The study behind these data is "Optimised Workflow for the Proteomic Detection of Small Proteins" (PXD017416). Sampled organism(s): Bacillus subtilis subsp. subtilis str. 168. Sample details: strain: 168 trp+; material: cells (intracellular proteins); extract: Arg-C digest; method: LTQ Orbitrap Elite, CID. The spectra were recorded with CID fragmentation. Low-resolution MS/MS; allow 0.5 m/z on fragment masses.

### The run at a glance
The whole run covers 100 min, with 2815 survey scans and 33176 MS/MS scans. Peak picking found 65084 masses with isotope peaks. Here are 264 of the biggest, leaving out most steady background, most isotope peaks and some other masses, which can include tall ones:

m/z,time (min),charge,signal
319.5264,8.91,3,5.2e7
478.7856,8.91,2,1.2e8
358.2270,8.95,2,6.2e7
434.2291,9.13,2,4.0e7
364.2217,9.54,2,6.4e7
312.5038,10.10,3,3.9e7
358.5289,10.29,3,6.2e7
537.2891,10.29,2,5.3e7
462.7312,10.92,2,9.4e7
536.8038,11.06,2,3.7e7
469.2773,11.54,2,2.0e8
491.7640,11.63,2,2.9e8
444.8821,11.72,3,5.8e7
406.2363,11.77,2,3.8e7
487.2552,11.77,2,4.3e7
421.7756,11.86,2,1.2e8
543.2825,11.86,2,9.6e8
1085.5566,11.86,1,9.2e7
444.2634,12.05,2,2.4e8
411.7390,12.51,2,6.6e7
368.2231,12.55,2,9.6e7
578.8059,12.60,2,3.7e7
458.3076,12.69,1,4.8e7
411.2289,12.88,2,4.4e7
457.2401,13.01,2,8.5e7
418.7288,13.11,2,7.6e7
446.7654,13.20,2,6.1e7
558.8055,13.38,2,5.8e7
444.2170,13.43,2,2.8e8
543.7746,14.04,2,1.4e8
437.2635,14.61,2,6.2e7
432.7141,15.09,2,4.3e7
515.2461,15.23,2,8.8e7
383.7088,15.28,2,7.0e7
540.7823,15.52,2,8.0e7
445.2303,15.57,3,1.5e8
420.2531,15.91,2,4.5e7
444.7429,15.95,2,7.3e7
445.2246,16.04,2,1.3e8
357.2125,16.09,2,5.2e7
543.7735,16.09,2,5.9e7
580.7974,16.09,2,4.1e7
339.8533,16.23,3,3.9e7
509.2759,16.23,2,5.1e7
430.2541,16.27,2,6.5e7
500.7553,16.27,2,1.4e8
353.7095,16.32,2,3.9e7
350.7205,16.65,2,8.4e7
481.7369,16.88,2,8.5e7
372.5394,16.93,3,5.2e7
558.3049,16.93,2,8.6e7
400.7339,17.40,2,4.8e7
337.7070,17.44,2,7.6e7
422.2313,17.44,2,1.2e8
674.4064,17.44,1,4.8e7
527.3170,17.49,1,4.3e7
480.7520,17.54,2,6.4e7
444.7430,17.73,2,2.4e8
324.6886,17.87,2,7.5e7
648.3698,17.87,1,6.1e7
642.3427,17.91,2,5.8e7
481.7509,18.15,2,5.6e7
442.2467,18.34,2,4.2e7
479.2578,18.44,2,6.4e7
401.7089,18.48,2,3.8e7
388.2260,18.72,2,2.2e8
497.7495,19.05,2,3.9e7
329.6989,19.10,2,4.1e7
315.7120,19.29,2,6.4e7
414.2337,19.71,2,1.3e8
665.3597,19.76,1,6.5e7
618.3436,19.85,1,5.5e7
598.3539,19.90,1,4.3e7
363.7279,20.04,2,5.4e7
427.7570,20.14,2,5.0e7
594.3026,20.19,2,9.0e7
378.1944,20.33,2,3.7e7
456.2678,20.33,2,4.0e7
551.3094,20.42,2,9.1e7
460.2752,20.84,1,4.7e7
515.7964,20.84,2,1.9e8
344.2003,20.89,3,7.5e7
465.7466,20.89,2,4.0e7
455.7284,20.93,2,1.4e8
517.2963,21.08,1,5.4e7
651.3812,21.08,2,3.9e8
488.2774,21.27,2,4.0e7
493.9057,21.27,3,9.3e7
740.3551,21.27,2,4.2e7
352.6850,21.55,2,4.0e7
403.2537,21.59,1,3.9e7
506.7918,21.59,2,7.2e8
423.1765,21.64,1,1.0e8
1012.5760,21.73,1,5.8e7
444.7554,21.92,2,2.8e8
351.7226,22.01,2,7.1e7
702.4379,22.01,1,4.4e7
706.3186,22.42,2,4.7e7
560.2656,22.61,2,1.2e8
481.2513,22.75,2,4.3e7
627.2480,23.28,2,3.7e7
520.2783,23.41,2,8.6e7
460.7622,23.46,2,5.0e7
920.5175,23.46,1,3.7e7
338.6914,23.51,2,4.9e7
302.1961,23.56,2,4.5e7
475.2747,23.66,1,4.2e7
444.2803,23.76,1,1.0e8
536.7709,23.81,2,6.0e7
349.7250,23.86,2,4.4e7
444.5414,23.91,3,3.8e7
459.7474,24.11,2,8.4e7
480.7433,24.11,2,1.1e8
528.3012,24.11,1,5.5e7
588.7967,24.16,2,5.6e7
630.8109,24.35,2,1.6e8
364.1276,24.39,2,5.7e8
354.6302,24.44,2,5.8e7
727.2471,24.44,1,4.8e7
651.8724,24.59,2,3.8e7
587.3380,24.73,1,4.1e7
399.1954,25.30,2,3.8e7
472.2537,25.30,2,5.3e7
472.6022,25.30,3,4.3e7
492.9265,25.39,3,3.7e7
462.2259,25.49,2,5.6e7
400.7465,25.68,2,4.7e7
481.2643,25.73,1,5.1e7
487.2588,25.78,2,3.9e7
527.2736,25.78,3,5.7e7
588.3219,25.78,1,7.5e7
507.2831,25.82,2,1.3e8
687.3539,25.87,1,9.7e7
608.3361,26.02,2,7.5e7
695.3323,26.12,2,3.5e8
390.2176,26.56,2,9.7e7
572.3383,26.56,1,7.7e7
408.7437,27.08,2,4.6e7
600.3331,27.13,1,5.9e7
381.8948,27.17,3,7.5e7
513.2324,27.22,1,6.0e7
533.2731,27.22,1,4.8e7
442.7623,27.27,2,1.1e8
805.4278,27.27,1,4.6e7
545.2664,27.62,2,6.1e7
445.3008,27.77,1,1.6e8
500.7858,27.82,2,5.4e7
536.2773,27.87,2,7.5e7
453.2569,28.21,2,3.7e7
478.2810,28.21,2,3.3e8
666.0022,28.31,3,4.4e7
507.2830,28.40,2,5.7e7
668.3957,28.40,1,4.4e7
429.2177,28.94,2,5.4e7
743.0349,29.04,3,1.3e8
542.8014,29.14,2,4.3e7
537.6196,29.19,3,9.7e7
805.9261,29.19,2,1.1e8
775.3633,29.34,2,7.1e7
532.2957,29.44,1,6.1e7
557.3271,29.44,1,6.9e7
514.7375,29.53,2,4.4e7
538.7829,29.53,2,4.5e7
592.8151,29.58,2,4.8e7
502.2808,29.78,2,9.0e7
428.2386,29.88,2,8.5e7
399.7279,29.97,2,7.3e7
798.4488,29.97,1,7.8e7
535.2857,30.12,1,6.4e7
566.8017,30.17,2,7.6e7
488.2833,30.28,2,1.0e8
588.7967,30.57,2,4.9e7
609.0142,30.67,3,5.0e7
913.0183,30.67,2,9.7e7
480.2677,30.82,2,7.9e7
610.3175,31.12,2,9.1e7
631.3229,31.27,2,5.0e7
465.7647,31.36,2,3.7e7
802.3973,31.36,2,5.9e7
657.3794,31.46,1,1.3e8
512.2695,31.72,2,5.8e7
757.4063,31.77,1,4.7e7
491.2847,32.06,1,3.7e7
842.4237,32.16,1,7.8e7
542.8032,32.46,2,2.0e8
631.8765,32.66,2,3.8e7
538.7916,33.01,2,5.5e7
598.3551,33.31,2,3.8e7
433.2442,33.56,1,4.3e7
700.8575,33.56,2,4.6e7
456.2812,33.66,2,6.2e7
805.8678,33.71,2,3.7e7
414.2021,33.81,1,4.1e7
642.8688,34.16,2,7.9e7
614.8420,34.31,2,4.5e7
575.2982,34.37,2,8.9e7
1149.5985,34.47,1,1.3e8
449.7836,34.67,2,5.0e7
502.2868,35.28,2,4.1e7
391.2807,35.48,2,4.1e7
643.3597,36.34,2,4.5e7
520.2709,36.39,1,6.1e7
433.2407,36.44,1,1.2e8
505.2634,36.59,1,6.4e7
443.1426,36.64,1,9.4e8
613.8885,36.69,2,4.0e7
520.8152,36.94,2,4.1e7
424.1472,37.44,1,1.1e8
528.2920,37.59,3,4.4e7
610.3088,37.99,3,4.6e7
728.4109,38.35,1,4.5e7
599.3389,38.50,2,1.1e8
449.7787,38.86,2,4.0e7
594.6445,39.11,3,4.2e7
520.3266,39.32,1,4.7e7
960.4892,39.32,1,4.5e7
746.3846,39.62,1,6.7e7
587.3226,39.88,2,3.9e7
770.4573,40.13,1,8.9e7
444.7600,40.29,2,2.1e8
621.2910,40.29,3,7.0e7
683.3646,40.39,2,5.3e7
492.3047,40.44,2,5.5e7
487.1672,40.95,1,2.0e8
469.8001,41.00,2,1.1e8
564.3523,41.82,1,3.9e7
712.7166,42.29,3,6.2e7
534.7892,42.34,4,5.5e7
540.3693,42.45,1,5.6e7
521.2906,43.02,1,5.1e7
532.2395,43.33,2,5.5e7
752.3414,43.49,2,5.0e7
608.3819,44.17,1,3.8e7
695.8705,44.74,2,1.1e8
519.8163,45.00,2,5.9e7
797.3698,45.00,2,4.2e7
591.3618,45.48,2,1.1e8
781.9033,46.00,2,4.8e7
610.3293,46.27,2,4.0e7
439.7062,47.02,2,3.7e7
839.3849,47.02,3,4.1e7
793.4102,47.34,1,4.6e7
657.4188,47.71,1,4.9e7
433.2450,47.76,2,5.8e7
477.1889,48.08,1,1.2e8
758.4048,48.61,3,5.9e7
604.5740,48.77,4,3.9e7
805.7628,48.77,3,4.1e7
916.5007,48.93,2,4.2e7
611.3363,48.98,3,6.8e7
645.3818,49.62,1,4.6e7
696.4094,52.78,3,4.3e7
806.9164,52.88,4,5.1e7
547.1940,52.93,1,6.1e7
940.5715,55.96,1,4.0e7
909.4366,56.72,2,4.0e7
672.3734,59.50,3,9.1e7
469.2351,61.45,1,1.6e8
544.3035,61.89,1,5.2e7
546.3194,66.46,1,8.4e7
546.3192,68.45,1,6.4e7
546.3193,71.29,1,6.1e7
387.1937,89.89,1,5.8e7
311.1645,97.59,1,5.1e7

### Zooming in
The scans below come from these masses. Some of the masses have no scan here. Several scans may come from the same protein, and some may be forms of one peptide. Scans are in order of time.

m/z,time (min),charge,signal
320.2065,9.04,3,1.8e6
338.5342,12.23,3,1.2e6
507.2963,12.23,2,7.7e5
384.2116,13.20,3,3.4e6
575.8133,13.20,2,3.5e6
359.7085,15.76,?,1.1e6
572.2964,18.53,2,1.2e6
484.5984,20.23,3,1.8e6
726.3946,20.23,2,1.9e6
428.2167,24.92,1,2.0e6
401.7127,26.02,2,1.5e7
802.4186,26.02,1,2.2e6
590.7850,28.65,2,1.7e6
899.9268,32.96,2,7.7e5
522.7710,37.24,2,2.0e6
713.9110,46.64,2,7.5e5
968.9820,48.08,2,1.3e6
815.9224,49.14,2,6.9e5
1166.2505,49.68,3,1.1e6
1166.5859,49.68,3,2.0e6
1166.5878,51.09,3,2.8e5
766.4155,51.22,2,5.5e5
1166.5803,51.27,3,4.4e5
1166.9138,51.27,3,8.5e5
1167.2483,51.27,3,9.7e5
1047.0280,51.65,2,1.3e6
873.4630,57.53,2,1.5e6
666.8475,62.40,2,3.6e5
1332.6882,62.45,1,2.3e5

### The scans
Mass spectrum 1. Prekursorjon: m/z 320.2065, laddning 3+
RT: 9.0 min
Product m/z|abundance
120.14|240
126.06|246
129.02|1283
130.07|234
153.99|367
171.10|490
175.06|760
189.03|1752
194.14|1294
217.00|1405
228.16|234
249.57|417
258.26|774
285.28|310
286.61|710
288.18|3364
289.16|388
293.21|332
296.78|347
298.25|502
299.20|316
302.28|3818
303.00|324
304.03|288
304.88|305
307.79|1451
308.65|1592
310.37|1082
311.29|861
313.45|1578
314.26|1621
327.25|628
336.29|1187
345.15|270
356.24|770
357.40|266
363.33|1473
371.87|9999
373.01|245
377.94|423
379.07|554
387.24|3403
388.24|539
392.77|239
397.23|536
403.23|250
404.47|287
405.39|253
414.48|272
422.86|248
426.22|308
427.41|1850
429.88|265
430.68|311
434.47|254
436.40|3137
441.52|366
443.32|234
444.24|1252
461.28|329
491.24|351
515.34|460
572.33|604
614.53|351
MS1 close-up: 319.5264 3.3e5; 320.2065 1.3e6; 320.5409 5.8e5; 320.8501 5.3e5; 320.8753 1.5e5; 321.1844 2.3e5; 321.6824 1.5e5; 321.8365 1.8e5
Assignment: SEKVKVLR
Confidence in the match: near certain, 99%
Ion assignments: 175.06 y(1); 189.03 a(2); 194.14 y(3) 2+; 217.00 b(2); 288.18 y(2); 307.79 y(5) 2+; 314.26 p-H2O 3+; 336.29 b(6) 2+; 345.15 b(3); 371.87 y(6) 2+; 387.24 y(3); 388.24 y(3) 13C; 427.41 y(7)-H2O 2+; 436.40 y(7) 2+; 444.24 b(4); 515.34 y(4); 572.33 b(5)

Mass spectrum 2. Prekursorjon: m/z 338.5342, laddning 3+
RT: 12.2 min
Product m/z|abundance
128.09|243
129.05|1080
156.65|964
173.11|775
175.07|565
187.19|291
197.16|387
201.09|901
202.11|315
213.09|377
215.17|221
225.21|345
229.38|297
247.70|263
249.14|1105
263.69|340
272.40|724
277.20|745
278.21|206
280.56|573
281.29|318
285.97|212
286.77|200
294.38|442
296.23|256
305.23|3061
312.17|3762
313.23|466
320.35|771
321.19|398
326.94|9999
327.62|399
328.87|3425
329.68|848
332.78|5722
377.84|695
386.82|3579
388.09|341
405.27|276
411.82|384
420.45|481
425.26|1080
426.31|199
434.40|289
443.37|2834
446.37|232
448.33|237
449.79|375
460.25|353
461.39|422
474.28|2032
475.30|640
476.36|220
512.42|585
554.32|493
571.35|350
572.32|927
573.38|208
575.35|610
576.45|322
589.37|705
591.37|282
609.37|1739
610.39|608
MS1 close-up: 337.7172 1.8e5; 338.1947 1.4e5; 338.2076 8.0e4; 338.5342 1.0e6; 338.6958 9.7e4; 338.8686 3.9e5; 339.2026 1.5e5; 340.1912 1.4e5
Assignment: KLYPSIHR
Confidence in the match: near certain, 99%
Ion assignments: 156.65 y(2) 2+; 175.07 y(1); 305.23 y(5) 2+; 312.17 y(2); 332.78 p-H2O 3+; 386.82 y(6) 2+; 405.27 b(3); 425.26 y(3); 426.31 y(3) 13C; 443.37 y(7) 2+; 512.42 y(4); 572.32 b(5)-NH3; 573.38 b(5)-NH3 13C; 589.37 b(5); 609.37 y(5); 610.39 y(5) 13C

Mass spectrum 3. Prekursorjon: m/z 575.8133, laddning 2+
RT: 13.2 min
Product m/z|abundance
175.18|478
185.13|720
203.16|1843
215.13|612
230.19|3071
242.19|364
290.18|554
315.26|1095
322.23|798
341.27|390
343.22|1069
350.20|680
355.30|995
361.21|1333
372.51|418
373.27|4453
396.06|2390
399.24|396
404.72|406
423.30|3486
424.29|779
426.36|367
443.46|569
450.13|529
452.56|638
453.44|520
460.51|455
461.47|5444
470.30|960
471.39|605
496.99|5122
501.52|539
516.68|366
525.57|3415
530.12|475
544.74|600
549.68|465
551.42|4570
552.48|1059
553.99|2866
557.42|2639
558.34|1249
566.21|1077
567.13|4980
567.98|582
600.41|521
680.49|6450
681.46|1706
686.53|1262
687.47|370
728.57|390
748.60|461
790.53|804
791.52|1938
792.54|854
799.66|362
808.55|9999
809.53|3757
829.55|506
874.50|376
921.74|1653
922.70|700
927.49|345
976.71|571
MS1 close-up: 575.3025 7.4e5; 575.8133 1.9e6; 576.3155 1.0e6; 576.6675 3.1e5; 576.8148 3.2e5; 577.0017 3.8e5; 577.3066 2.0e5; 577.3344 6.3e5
Assignment: TGAIQEKTFR
Confidence in the match: near certain, 99%
Ion assignments: 175.18 y(1); 230.19 b(3); 315.26 a(4); 322.23 y(2); 343.22 b(4); 423.30 y(3); 424.29 y(3) 13C; 461.47 y(7) 2+; 496.99 y(8) 2+; 525.57 y(9) 2+; 551.42 y(4); 552.48 y(4) 13C; 567.13 p-H2O 2+; 600.41 b(6); 680.49 y(5); 681.46 y(5) 13C; 728.57 b(7); 790.53 y(6)-H2O; 791.52 y(6)-NH3; 792.54 y(6)-NH3 13C; 808.55 y(6); 809.53 y(6) 13C; 829.55 b(8); 921.74 y(7); 922.70 y(7) 13C; 976.71 b(9)

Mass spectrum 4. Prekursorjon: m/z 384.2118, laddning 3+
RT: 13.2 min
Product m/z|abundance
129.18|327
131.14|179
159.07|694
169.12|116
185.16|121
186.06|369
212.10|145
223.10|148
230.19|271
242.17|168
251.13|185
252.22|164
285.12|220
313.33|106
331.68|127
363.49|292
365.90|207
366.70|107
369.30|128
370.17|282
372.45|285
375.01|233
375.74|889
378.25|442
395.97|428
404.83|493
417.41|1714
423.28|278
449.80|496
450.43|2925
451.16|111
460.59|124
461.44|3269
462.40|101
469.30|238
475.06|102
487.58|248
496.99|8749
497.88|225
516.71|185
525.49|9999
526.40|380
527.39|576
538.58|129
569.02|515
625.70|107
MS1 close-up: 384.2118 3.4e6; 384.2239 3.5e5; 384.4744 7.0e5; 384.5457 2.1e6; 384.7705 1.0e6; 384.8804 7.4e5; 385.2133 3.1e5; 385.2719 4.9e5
The same neutral mass as scan 3, in a different charge state and at about the same time. Shared peaks include that scan's b(3), y(3), y(7) 2+, y(8) 2+ and y(9) 2+.
Assignment: TGAIQEKTFR
Confidence in the match: near certain, 99%
Ion assignments: 159.07 b(2); 230.19 b(3); 404.83 y(6) 2+; 423.28 y(3); 461.44 y(7) 2+; 496.99 y(8) 2+; 525.49 y(9) 2+

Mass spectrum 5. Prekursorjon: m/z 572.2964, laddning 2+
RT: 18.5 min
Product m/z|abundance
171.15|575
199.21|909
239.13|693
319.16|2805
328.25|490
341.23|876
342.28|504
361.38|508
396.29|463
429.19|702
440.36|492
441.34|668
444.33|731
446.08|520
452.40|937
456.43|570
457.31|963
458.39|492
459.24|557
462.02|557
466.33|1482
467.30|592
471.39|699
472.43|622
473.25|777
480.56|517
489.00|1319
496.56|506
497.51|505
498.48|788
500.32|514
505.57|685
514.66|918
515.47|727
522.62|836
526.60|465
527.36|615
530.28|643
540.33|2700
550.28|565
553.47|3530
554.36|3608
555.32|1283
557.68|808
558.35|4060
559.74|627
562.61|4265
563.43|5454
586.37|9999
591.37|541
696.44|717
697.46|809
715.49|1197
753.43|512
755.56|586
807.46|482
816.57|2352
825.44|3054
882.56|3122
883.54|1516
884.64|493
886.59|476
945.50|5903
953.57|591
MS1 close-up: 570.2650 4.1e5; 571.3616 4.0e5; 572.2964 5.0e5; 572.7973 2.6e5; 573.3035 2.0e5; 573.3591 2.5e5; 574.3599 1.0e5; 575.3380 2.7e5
Assignment: VVETEPGIKGD
Confidence in the match: near certain, 99%
Ion assignments: 171.15 a(2); 199.21 b(2); 319.16 y(3); 328.25 b(3); 429.19 b(4); 471.39 y(5)-H2O; 473.25 y(9) 2+; 530.28 a(5); 540.33 b(5)-H2O; 558.35 b(5); 563.43 p-H2O 2+; 586.37 y(6); 697.46 y(7)-H2O; 715.49 y(7); 807.46 b(8)-H2O; 816.57 y(8); 825.44 b(8); 945.50 y(9); 953.57 b(9)

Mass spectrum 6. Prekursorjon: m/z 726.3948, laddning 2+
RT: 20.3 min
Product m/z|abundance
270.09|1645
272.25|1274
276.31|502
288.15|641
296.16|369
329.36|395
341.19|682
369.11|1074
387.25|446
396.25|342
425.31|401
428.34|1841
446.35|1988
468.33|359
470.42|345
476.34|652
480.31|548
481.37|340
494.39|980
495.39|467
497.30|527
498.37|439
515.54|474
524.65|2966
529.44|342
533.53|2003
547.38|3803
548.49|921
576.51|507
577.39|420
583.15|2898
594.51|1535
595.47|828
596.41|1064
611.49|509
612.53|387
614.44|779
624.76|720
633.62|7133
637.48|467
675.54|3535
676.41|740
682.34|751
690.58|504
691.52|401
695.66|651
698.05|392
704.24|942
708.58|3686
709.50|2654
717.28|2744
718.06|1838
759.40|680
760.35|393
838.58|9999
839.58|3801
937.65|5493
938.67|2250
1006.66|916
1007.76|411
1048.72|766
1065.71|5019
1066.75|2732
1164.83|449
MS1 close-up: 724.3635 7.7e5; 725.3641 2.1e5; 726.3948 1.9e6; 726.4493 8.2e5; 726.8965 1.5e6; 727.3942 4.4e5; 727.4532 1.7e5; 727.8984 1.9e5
Assignment: GETVQVYKTGITR
Confidence in the match: near certain, 99%
Ion assignments: 270.09 b(3)-H2O; 276.31 y(2); 288.15 b(3); 387.25 b(4); 428.34 y(4)-H2O; 446.35 y(4); 497.30 b(5)-H2O; 529.44 y(5)-H2O; 533.53 y(9) 2+; 547.38 y(5); 548.49 y(5) 13C; 583.15 y(10) 2+; 596.41 b(6)-H2O; 614.44 b(6); 633.62 y(11) 2+; 675.54 y(6); 676.41 y(6) 13C; 698.05 y(12) 2+; 717.28 p-H2O 2+; 759.40 b(7)-H2O; 838.58 y(7); 839.58 y(7) 13C; 937.65 y(8); 938.67 y(8) 13C; 1006.66 b(9); 1007.76 b(9) 13C; 1048.72 y(9)-NH3; 1065.71 y(9); 1066.75 y(9) 13C; 1164.83 y(10)

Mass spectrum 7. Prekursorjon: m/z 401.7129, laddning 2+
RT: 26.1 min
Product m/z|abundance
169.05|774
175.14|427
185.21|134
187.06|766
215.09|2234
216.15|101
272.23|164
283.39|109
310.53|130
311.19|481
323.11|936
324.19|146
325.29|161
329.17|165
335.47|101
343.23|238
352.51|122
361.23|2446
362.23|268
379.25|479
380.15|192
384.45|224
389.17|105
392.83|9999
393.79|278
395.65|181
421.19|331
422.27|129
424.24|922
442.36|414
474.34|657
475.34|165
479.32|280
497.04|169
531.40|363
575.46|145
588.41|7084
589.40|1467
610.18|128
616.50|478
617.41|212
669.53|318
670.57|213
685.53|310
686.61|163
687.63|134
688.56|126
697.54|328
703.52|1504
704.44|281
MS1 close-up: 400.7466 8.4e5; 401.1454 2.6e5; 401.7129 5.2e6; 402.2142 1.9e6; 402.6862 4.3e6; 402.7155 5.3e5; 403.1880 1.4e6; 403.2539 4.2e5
Assignment: VDGGIWR
Confidence in the match: near certain, 99%
Ion assignments: 175.14 y(1); 215.09 b(2); 311.19 b(4)-H2O; 361.23 y(2); 362.23 y(2) 13C; 392.83 p-H2O 2+; 424.24 b(5)-H2O; 442.36 b(5); 474.34 y(3); 475.34 y(3) 13C; 531.40 y(4); 588.41 y(5); 589.40 y(5) 13C; 703.52 y(6); 704.44 y(6) 13C

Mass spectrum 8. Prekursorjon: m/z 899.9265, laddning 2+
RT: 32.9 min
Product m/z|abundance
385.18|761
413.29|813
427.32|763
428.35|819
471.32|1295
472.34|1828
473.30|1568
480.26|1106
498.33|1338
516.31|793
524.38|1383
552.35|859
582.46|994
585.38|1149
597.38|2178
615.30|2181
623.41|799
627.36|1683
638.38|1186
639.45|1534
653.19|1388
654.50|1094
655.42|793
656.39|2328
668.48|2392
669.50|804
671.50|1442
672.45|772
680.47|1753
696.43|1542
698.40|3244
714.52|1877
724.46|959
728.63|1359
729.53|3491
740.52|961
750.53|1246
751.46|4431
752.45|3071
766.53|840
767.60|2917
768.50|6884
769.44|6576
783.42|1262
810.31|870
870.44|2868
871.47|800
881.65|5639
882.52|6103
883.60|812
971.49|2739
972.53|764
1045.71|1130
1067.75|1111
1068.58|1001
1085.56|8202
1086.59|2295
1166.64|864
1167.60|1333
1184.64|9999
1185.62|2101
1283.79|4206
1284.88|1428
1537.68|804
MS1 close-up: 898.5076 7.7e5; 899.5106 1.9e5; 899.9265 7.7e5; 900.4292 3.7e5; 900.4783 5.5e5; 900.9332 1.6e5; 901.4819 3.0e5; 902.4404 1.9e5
Assignment: EGDTLVVNTSDGSYVSR
Confidence in the match: near certain, 99%
Ion assignments: 385.18 b(4)-H2O; 498.33 b(5)-H2O; 516.31 b(5); 524.38 y(4); 597.38 b(6)-H2O; 615.30 b(6); 668.48 y(6); 669.50 y(6) 13C; 696.43 b(7)-H2O; 714.52 b(7); 783.42 y(7); 870.44 y(8); 871.47 y(8) 13C; 971.49 y(9); 972.53 y(9) 13C; 1085.56 y(10); 1086.59 y(10) 13C; 1166.64 y(11)-H2O; 1167.60 y(11)-NH3; 1184.64 y(11); 1185.62 y(11) 13C; 1283.79 y(12); 1284.88 y(12) 13C; 1537.68 b(15)

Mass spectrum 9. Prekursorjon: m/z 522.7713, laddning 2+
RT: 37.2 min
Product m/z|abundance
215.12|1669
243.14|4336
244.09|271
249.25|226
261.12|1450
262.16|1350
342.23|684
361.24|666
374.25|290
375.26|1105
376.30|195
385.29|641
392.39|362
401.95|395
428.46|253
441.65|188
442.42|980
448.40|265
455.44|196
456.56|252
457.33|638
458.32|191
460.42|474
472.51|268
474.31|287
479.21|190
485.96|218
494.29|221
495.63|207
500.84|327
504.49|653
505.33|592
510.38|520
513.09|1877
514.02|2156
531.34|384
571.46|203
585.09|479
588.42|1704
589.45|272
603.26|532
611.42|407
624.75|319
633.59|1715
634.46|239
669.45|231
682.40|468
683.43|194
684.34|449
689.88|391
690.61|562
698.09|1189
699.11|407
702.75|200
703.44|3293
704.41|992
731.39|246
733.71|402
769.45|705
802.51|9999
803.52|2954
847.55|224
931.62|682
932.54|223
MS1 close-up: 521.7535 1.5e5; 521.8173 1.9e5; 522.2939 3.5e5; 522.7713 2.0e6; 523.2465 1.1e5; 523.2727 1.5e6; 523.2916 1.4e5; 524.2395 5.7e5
Against scan 7, the neutral mass is about 242.12 Da heavier. The peaks in common include scan 7's y(2), y(3), y(4), y(5) and y(6). Moved by the same mass: that scan's b(5) to 684.34 (b(7) here).
Assignment: IEVDGGIWR
Confidence in the match: very likely, 90%
Ion assignments: 215.12 a(2); 243.14 b(2); 342.23 b(3); 361.24 y(2); 474.31 y(3); 514.02 p-H2O 2+; 531.34 y(4); 588.42 y(5); 589.45 y(5) 13C; 684.34 b(7); 703.44 y(6); 704.41 y(6) 13C; 802.51 y(7); 803.52 y(7) 13C; 931.62 y(8); 932.54 y(8) 13C

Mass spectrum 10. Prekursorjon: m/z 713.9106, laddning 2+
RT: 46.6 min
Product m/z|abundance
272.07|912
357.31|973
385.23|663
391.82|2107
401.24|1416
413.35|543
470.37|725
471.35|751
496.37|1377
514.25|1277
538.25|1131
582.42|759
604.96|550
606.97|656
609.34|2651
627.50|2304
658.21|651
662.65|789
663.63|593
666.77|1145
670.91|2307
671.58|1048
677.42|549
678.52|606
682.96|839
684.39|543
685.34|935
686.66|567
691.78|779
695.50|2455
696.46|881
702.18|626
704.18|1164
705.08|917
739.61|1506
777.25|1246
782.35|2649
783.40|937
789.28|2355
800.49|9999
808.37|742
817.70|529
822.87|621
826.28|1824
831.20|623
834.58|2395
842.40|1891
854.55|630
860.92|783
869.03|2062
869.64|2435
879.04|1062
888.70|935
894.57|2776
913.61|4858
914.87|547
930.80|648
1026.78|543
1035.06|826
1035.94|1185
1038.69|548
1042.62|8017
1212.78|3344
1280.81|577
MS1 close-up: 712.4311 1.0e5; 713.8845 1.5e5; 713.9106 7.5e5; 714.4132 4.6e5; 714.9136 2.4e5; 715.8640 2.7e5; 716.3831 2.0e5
Assignment: TLGIELPNTVELK
Confidence in the match: near certain, 99%
Ion assignments: 272.07 b(3); 357.31 a(4); 385.23 b(4); 391.82 y(7)-H2O 2+; 470.37 y(4)-H2O; 471.35 y(4)-NH3; 496.37 b(5)-H2O; 514.25 b(5); 606.97 y(11) 2+; 609.34 b(6)-H2O; 627.50 b(6); 800.49 y(7); 913.61 y(8); 1038.69 b(10); 1042.62 y(9); 1212.78 y(11); 1280.81 b(12)

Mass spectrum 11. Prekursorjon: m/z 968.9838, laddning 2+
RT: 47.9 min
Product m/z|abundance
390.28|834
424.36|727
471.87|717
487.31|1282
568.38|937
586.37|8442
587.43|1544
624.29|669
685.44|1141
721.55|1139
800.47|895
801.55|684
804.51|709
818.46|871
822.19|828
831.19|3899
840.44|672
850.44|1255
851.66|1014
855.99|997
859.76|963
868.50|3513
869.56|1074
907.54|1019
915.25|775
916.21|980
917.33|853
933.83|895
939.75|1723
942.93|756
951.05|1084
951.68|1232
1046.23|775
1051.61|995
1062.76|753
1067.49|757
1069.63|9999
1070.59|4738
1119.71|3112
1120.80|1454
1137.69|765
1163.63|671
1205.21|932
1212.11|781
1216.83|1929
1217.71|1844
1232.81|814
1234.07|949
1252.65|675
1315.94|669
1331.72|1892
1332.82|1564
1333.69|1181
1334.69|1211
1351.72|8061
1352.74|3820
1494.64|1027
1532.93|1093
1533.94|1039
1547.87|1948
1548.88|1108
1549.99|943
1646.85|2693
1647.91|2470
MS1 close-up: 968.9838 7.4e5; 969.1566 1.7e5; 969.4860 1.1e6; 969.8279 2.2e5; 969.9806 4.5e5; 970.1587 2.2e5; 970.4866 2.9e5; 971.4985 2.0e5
Assignment: LYQN(+0.98)GQIGEEFAVVGVGR
Confidence in the match: likely, 75%
Other possibilities: LYQNGQ(+0.98)IGEEFAVVGVGR, long shot, 15%; LYQ(+0.98)NGQIGEEFAVVGVGR, long shot, 10%
The fragments leave the site open.
Ion assignments, taking the likeliest candidate: 487.31 y(5); 568.38 y(6)-H2O; 586.37 y(6); 587.43 y(6) 13C; 800.47 b(7)-H2O; 804.51 y(8); 818.46 b(7); 822.19 y(16)-H2O 2+; 831.19 y(16) 2+; 1062.76 y(10); 1119.71 y(11); 1120.80 y(11) 13C; 1232.81 y(12); 1252.65 a(11); 1334.69 b(12)-NH3; 1351.72 b(12); 1352.74 b(12) 13C; 1532.93 y(15); 1533.94 y(15) 13C

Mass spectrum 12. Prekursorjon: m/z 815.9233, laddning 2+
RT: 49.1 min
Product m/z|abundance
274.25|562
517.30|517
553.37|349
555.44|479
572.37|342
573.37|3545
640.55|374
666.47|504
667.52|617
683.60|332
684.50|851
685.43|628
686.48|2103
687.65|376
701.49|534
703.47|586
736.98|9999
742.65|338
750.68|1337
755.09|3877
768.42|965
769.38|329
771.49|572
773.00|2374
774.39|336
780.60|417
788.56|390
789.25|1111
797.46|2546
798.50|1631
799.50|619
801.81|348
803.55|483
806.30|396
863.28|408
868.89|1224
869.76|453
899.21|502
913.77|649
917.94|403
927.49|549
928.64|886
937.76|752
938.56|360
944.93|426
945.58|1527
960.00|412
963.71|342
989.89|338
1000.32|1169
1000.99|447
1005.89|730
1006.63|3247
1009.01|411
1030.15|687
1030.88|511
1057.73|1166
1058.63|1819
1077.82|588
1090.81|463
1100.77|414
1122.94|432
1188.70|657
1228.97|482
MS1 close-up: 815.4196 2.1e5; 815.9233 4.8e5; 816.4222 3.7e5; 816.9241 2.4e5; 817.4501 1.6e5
Assignment: ISEIMEIELPSDVR
Confidence in the match: very likely, 90%
Ion assignments: 274.25 y(2); 555.44 y(5)-H2O; 573.37 y(5); 686.48 y(6); 687.65 y(6) 13C; 703.47 b(6); 750.68 y(13)-H2O 2+; 788.56 a(7); 797.46 y(7)-H2O; 927.49 b(8)-H2O; 928.64 y(8); 945.58 b(8); 1057.73 y(9); 1058.63 b(9); 1188.70 y(10)

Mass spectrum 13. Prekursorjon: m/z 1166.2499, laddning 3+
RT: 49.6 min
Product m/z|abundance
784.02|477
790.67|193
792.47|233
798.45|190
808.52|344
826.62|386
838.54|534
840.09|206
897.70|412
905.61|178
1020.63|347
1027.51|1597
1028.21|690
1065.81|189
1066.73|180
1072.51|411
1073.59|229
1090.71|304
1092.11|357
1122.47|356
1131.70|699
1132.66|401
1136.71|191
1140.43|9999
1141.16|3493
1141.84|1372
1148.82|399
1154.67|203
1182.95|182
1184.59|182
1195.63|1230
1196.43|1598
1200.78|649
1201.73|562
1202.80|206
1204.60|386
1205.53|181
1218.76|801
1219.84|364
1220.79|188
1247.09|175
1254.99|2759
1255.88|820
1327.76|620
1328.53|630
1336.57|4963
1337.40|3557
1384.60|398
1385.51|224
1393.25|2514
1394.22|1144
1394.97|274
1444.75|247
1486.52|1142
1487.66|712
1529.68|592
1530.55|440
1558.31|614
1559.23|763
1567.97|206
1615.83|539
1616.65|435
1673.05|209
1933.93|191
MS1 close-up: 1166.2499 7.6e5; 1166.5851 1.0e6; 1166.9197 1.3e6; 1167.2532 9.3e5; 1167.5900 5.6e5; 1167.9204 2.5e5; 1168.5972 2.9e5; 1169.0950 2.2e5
Assignment: GPIDGSWIYTQPEPYNINGETVQVYKTGITR
Confidence in the match: very likely, 90%
Ion assignments: 808.52 b(8)-H2O; 838.54 y(7); 840.09 y(15) 2+; 1027.51 y(18) 2+; 1072.51 b(10)-H2O; 1073.59 b(10)-H2O 13C; 1090.71 b(10); 1140.43 y(20) 2+; 1218.76 b(11); 1219.84 b(11) 13C; 1254.99 y(22) 2+; 1336.57 y(23) 2+; 1444.75 b(13)

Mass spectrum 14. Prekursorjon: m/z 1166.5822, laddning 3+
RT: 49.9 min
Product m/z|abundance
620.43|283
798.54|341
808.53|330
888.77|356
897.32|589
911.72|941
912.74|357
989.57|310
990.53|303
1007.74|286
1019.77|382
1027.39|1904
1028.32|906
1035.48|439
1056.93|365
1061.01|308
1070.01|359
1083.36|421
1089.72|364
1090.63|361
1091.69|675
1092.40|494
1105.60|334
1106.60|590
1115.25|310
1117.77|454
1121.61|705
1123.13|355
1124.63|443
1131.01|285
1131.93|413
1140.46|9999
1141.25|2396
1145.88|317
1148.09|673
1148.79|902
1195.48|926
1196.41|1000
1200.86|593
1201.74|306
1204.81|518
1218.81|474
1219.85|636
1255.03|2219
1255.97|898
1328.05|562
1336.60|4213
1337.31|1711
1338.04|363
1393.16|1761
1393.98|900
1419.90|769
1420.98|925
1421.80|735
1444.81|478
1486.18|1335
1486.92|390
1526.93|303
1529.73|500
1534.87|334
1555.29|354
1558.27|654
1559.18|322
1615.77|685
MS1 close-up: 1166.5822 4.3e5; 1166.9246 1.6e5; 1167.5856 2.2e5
Relative to scan 13, this peptide measures about 1.00 Da heavier. The peaks in common include that scan's b(13), y(18) 2+, y(20) 2+, y(22) 2+ and y(23) 2+.
Assignment: GPIDGSWIYTQPEPYNIN(+0.98)GETVQVYKTGITR
Confidence in the match: toss-up, 55%
Other possibilities: GPIDGSWIYTQPEPYNINGETVQ(+0.98)VYKTGITR, long shot, 15%; GPIDGSWIYTQPEPYN(+0.98)INGETVQVYKTGITR, long shot, 10%; another sequence or form, long shot, 20%
The fragments leave the site open.
Ion assignments, taking the likeliest candidate: 989.57 b(9); 1027.39 y(18) 2+; 1140.46 y(20) 2+; 1195.48 y(21)-H2O 2+; 1196.41 y(21)-NH3 2+; 1204.81 y(21) 2+; 1255.03 y(22) 2+; 1336.60 y(23) 2+; 1393.16 y(24) 2+; 1444.81 b(13); 1486.18 y(25) 2+; 1526.93 b(27) 2+; 1529.73 y(26) 2+; 1555.29 b(28) 2+; 1558.27 y(27) 2+; 1615.77 y(28) 2+

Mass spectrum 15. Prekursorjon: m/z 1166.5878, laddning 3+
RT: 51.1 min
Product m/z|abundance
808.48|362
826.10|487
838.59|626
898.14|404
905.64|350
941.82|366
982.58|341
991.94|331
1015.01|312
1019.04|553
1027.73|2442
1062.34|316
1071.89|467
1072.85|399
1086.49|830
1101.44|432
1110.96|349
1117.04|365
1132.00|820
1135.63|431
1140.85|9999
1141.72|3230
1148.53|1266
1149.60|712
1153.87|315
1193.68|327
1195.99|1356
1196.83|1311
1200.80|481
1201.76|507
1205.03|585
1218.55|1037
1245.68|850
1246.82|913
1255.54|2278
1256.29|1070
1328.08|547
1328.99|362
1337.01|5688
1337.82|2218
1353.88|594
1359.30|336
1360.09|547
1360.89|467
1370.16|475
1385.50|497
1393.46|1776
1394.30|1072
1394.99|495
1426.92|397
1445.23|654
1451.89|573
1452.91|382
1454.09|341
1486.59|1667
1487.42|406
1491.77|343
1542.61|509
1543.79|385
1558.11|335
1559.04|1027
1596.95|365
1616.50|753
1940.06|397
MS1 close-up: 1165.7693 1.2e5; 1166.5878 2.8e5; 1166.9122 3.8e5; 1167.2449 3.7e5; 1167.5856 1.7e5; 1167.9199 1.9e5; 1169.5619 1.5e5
Relative to scan 13, this peptide measures about 1.01 Da heavier. Shared peaks include that scan's b(11), y(7), y(18) 2+, y(20) 2+ and y(23) 2+.
Assignment: GPIDGSWIYTQPEPYNIN(+0.98)GETVQVYKTGITR
Confidence in the match: likely, 65%
Other possibilities: GPIDGSWIYTQPEPYN(+0.98)INGETVQVYKTGITR, long shot, 15%; another sequence or form, long shot, 20%
The fragments leave the site open.
Ion assignments, taking the likeliest candidate: 838.59 y(7); 1027.73 y(18) 2+; 1117.04 b(20) 2+; 1132.00 y(20)-NH3 2+ or y(20)-H2O 2+; 1140.85 y(20) 2+; 1195.99 y(21)-H2O 2+ or y(21)-NH3 2+; 1218.55 b(11); 1255.54 y(22) 2+; 1337.01 y(23) 2+; 1393.46 y(24) 2+; 1451.89 y(13); 1452.91 y(13) 13C; 1486.59 y(25) 2+

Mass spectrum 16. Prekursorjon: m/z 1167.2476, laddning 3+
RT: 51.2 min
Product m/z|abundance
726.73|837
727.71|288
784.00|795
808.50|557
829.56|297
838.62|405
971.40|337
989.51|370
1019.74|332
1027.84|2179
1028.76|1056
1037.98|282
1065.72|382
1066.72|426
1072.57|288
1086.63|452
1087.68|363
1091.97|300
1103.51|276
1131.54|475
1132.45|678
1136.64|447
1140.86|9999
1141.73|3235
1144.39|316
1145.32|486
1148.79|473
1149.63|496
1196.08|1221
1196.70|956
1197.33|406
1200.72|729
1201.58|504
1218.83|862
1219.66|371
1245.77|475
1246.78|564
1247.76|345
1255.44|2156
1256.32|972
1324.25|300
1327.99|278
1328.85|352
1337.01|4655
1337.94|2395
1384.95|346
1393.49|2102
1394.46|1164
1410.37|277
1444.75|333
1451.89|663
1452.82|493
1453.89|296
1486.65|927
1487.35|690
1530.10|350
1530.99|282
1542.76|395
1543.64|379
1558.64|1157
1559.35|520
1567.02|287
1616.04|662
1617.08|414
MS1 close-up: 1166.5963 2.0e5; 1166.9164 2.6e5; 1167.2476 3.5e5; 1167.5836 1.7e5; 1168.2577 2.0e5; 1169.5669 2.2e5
Assignment: GPIDGSWIYTQPEPYNIN(+0.98)GETVQVYKTGITR isolated at M+2
Confidence in the match: likely, 70%
Other possibilities: another sequence or form, long shot, 30%
Ion assignments: 726.73 y(13) 2+; 808.50 b(8)-H2O; 838.62 y(7); 989.51 b(9); 1027.84 y(18) 2+; 1065.72 y(9); 1072.57 b(10)-H2O; 1140.86 y(20) 2+; 1196.08 y(21)-H2O 2+ or y(21)-NH3 2+; 1200.72 b(11)-H2O; 1218.83 b(11); 1219.66 b(11) 13C; 1255.44 y(22) 2+; 1337.01 y(23) 2+; 1393.49 y(24) 2+; 1444.75 b(13); 1451.89 y(13); 1452.82 y(13) 13C; 1486.65 y(25) 2+; 1558.64 y(27) 2+; 1567.02 y(14); 1616.04 y(28) 2+

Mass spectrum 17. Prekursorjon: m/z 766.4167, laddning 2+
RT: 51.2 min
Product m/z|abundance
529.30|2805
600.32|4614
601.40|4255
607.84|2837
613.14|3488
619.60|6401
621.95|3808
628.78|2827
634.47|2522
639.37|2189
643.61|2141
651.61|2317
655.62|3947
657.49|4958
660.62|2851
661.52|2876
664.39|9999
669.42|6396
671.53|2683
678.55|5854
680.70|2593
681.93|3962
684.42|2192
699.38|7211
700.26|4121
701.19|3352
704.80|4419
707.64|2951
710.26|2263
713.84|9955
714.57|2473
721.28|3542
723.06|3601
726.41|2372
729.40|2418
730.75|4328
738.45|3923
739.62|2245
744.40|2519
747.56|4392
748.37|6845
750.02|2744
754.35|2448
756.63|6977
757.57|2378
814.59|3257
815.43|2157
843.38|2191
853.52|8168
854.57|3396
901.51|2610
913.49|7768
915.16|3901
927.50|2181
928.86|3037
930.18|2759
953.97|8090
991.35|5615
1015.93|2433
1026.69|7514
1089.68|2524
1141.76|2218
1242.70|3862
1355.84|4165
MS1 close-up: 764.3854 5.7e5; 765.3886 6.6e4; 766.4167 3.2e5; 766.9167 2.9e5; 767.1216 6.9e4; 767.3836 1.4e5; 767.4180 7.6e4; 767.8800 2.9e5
Assignment: AKTGEIVDVIDTIAS
Confidence in the match: near certain, 99%
Ion assignments: 600.32 b(6); 619.60 y(6); 699.38 b(7); 700.26 b(7) 13C; 814.59 b(8); 815.43 b(8) 13C; 913.49 b(9); 1026.69 b(10); 1141.76 b(11); 1242.70 b(12); 1355.84 b(13)

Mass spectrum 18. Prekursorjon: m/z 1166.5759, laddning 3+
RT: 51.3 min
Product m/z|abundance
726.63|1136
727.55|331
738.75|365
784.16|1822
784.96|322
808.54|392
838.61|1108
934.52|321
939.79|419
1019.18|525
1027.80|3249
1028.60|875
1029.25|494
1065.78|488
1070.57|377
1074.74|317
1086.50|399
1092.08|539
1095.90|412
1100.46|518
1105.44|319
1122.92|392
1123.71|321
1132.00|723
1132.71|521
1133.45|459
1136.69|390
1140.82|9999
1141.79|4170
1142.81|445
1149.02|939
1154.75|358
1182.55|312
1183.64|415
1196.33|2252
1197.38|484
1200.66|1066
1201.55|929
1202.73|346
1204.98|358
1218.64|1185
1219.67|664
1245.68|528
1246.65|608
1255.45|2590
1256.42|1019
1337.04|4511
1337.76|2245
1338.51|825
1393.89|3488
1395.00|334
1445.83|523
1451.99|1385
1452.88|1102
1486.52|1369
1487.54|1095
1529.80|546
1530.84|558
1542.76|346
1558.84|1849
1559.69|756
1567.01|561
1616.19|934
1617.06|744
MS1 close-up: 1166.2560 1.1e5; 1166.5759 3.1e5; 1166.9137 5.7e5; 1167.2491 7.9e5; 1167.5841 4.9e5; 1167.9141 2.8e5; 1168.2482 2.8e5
Against scan 13, this peptide measures about 0.98 Da heavier. Recurring here: that scan's b(11), y(7), y(18) 2+, y(20) 2+, y(22) 2+ and y(23) 2+.
Assignment: GPIDGSWIYTQPEPYNIN(+0.98)GETVQVYKTGITR
Confidence in the match: likely, 75%
Other possibilities: another sequence or form, long shot, 25%
Ion assignments: 726.63 y(13) 2+; 784.16 y(14) 2+; 808.54 b(8)-H2O; 838.61 y(7); 1027.80 y(18) 2+; 1065.78 y(9); 1092.08 y(19) 2+; 1140.82 y(20) 2+; 1200.66 b(11)-H2O; 1201.55 b(11)-H2O 13C; 1204.98 y(21) 2+; 1218.64 b(11); 1219.67 b(11) 13C; 1255.45 y(22) 2+; 1337.04 y(23) 2+; 1451.99 y(13); 1452.88 y(13) 13C; 1486.52 y(25) 2+; 1529.80 y(26) 2+; 1567.01 y(14); 1616.19 y(28) 2+

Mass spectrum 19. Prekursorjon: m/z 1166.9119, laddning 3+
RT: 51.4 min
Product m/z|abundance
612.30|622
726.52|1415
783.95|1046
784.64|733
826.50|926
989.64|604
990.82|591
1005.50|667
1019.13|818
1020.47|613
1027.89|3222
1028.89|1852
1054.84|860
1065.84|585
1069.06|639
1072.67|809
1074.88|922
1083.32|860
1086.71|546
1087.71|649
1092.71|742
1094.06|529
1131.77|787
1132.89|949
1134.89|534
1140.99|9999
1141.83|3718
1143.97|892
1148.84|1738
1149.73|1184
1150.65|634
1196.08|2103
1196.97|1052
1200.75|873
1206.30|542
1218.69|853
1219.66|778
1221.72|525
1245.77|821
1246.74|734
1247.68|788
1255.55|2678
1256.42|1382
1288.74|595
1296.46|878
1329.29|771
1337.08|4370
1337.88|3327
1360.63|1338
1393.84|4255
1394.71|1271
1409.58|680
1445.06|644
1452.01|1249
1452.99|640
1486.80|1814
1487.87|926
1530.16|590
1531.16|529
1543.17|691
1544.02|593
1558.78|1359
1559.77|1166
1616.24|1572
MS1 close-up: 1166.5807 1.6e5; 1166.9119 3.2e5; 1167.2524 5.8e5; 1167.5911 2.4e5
Assignment: GPIDGSWIYTQPEPYN(+0.98)IN(+0.98)GETVQVYKTGITR
Confidence in the match: likely, 80%
Other possibilities: another sequence or form, long shot, 20%
Ion assignments: 726.52 y(13) 2+; 783.95 y(14) 2+; 826.50 b(8); 989.64 b(9); 1019.13 y(18)-H2O 2+; 1027.89 y(18) 2+; 1065.84 y(9); 1072.67 b(10)-H2O; 1092.71 y(19) 2+; 1140.99 y(20) 2+; 1200.75 b(11)-H2O; 1218.69 b(11); 1219.66 b(11) 13C; 1255.55 y(22) 2+; 1337.08 y(23) 2+; 1393.84 y(24) 2+; 1452.01 y(13); 1452.99 y(13) 13C; 1486.80 y(25) 2+; 1558.78 y(27) 2+; 1616.24 y(28) 2+

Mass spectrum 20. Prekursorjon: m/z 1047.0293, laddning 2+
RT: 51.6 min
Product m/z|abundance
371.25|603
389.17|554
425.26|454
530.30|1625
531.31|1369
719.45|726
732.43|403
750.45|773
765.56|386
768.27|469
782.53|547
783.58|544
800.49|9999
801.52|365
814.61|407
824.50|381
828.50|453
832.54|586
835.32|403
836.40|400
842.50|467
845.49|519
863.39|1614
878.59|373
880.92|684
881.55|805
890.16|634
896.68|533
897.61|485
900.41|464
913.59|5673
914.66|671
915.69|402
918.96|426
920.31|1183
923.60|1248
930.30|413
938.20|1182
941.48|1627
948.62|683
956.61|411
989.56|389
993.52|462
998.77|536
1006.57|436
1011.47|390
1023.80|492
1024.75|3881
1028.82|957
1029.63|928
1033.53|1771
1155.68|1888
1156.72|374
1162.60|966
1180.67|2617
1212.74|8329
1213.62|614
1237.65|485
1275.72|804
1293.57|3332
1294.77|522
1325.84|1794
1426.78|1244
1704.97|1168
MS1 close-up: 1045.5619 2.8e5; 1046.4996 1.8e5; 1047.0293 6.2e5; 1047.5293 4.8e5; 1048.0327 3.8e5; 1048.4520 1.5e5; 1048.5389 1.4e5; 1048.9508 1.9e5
Relative to scan 10, this peptide measures about 666.24 Da heavier. Shared peaks include that scan's y(7), y(8) and y(11). Shifted by that mass: that scan's b(3) to 938.20 (b(8) here), b(5) to 1180.67 (b(10) here), b(6) to 1293.57 (b(11) here), b(10) to 1704.97 (b(15) here).
Assignment: MYQDETLGIELPNTVELK
Confidence in the match: near certain, 99%
Ion assignments: 371.25 y(3)-H2O; 389.17 y(3); 750.45 b(6)-H2O; 768.27 b(6); 782.53 y(7)-H2O; 800.49 y(7); 801.52 y(7) 13C; 863.39 b(7)-H2O; 881.55 b(7); 896.68 y(8)-NH3; 913.59 y(8); 914.66 y(8) 13C; 920.31 b(8)-H2O; 938.20 b(8); 1033.53 b(9)-H2O; 1155.68 y(10); 1156.72 y(10) 13C; 1162.60 b(10)-H2O; 1180.67 b(10); 1212.74 y(11); 1213.62 y(11) 13C; 1275.72 b(11)-H2O; 1293.57 b(11); 1325.84 y(12); 1426.78 y(13); 1704.97 b(15)

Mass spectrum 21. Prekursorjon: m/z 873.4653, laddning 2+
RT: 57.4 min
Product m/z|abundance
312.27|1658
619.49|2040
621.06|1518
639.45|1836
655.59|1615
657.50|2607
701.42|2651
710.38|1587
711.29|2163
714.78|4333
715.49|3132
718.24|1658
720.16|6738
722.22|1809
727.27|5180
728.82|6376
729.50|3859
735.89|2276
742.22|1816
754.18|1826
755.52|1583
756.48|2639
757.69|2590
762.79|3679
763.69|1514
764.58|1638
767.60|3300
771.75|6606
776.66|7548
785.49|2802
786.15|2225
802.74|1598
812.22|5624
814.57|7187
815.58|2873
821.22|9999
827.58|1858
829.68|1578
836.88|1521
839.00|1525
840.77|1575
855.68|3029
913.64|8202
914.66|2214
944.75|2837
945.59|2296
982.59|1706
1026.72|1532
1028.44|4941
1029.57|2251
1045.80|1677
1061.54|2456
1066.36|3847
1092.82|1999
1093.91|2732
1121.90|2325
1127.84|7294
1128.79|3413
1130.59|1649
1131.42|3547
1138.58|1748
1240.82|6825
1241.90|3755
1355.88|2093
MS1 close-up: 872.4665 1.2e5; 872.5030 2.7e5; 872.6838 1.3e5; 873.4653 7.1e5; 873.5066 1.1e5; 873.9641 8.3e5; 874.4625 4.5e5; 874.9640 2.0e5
Against scan 17, this peptide measures about 214.10 Da heavier. The peaks in common include scan 17's y(6). Moved by the same mass: scan 17's b(6) to 814.57 (b(8) here), b(7) to 913.64 (b(9) here), b(9) to 1127.84 (b(11) here), b(10) to 1240.82 (b(12) here), b(11) to 1355.88 (b(13) here).
Assignment: VDAKTGEIVDVIDTIAS
Confidence in the match: near certain, 99%
Ion assignments: 619.49 y(6); 621.06 b(12) 2+; 701.42 b(7); 785.49 b(15) 2+; 814.57 b(8); 821.22 b(16) 2+; 913.64 b(9); 914.66 b(9) 13C; 1045.80 y(10); 1127.84 b(11); 1128.79 b(11) 13C; 1240.82 b(12); 1241.90 b(12) 13C; 1355.88 b(13)

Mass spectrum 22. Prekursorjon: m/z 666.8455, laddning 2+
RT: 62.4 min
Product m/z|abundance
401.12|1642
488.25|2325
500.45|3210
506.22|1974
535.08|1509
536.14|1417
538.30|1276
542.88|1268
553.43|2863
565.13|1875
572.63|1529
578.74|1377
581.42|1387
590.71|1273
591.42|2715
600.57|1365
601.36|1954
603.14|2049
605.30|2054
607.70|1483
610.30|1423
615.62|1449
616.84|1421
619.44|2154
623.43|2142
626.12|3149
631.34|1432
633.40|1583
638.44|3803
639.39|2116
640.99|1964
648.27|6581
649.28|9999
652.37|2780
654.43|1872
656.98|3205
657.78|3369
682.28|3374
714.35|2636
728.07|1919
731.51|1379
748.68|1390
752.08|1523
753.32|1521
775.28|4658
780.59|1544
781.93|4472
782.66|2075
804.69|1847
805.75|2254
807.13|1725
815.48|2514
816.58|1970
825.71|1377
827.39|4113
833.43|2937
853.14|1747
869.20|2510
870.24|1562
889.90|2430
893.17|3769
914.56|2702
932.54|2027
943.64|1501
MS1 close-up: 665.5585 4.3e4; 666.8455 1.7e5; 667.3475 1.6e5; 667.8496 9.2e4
Relative to scan 17, this peptide measures about 199.14 Da lighter. Shared peaks include that scan's y(6). Shifted by that mass: that scan's b(6) to 401.12 (b(4) here), b(7) to 500.45 (b(5) here), b(9) to 714.35 (b(7) here), b(10) to 827.39 (b(8) here).
Assignment: TGEIVDVIDTIAS
Confidence in the match: very likely, 90%
Ion assignments: 401.12 b(4); 500.45 b(5); 506.22 y(5); 619.44 y(6); 657.78 p-H2O 2+; 714.35 b(7); 827.39 b(8); 833.43 y(8); 932.54 y(9)

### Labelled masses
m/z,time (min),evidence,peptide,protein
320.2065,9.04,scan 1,SEKVKVLR,zwf
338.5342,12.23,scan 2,KLYPSIHR,zwf
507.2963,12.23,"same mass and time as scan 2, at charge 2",KLYPSIHR,zwf
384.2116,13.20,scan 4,TGAIQEKTFR,efp
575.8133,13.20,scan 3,TGAIQEKTFR,efp
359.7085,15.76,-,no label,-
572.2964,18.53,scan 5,VVETEPGIKGD,efp
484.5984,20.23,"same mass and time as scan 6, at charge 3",GETVQVYKTGITR,ytzB
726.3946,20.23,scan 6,GETVQVYKTGITR,ytzB
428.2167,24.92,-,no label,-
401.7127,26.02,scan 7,VDGGIWR,efp
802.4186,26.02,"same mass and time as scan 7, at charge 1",VDGGIWR,efp
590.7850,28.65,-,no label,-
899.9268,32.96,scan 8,EGDTLVVNTSDGSYVSR,efp
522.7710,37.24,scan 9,IEVDGGIWR,efp
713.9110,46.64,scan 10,TLGIELPNTVELK,efp
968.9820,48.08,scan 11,LYQN(+0.98)GQIGEEFAVVGVGR (site uncertain),zwf
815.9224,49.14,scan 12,ISEIMEIELPSDVR,gpsA
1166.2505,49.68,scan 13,GPIDGSWIYTQPEPYNINGETVQVYKTGITR,ytzB
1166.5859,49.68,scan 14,GPIDGSWIYTQPEPYNIN(+0.98)GETVQVYKTGITR (site uncertain),ytzB
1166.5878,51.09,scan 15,GPIDGSWIYTQPEPYNIN(+0.98)GETVQVYKTGITR (uncertain),"ytzB, if the peptide is right"
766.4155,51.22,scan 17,AKTGEIVDVIDTIAS,ytzB
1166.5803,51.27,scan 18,GPIDGSWIYTQPEPYNIN(+0.98)GETVQVYKTGITR (uncertain),"ytzB, if the peptide is right"
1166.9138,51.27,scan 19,GPIDGSWIYTQPEPYN(+0.98)IN(+0.98)GETVQVYKTGITR (uncertain),"ytzB, if the peptide is right"
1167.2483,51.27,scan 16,GPIDGSWIYTQPEPYNIN(+0.98)GETVQVYKTGITR isolated at M+2 (uncertain),"ytzB, if the peptide is right"
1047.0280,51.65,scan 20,MYQDETLGIELPNTVELK,efp
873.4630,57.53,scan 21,VDAKTGEIVDVIDTIAS,ytzB
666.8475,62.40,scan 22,TGEIVDVIDTIAS,ytzB
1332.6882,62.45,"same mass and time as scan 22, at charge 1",TGEIVDVIDTIAS,ytzB

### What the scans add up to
- Scans 1, 2 and 11: 3 peptides of Glucose-6-phosphate 1-dehydrogenase (zwf, P54547). These scans cover residues 24-49 and 264-271 of its 489 residues.
- Scans 3, 4, 5, 7, 8, 9, 10 and 20: 7 peptides of Elongation factor P (efp, P49778). These scans cover residues 13-21, 46-55, 115-143 and 168-184 of its 185 residues.
- Scans 6, 13, 14, 17, 21 and 22: 5 peptides of Uncharacterized protein YtzB (ytzB, O32065). These scans cover residues 46-76 and 89-105 of its 105 residues. Scans 15, 16, 18 and 19 may belong here too.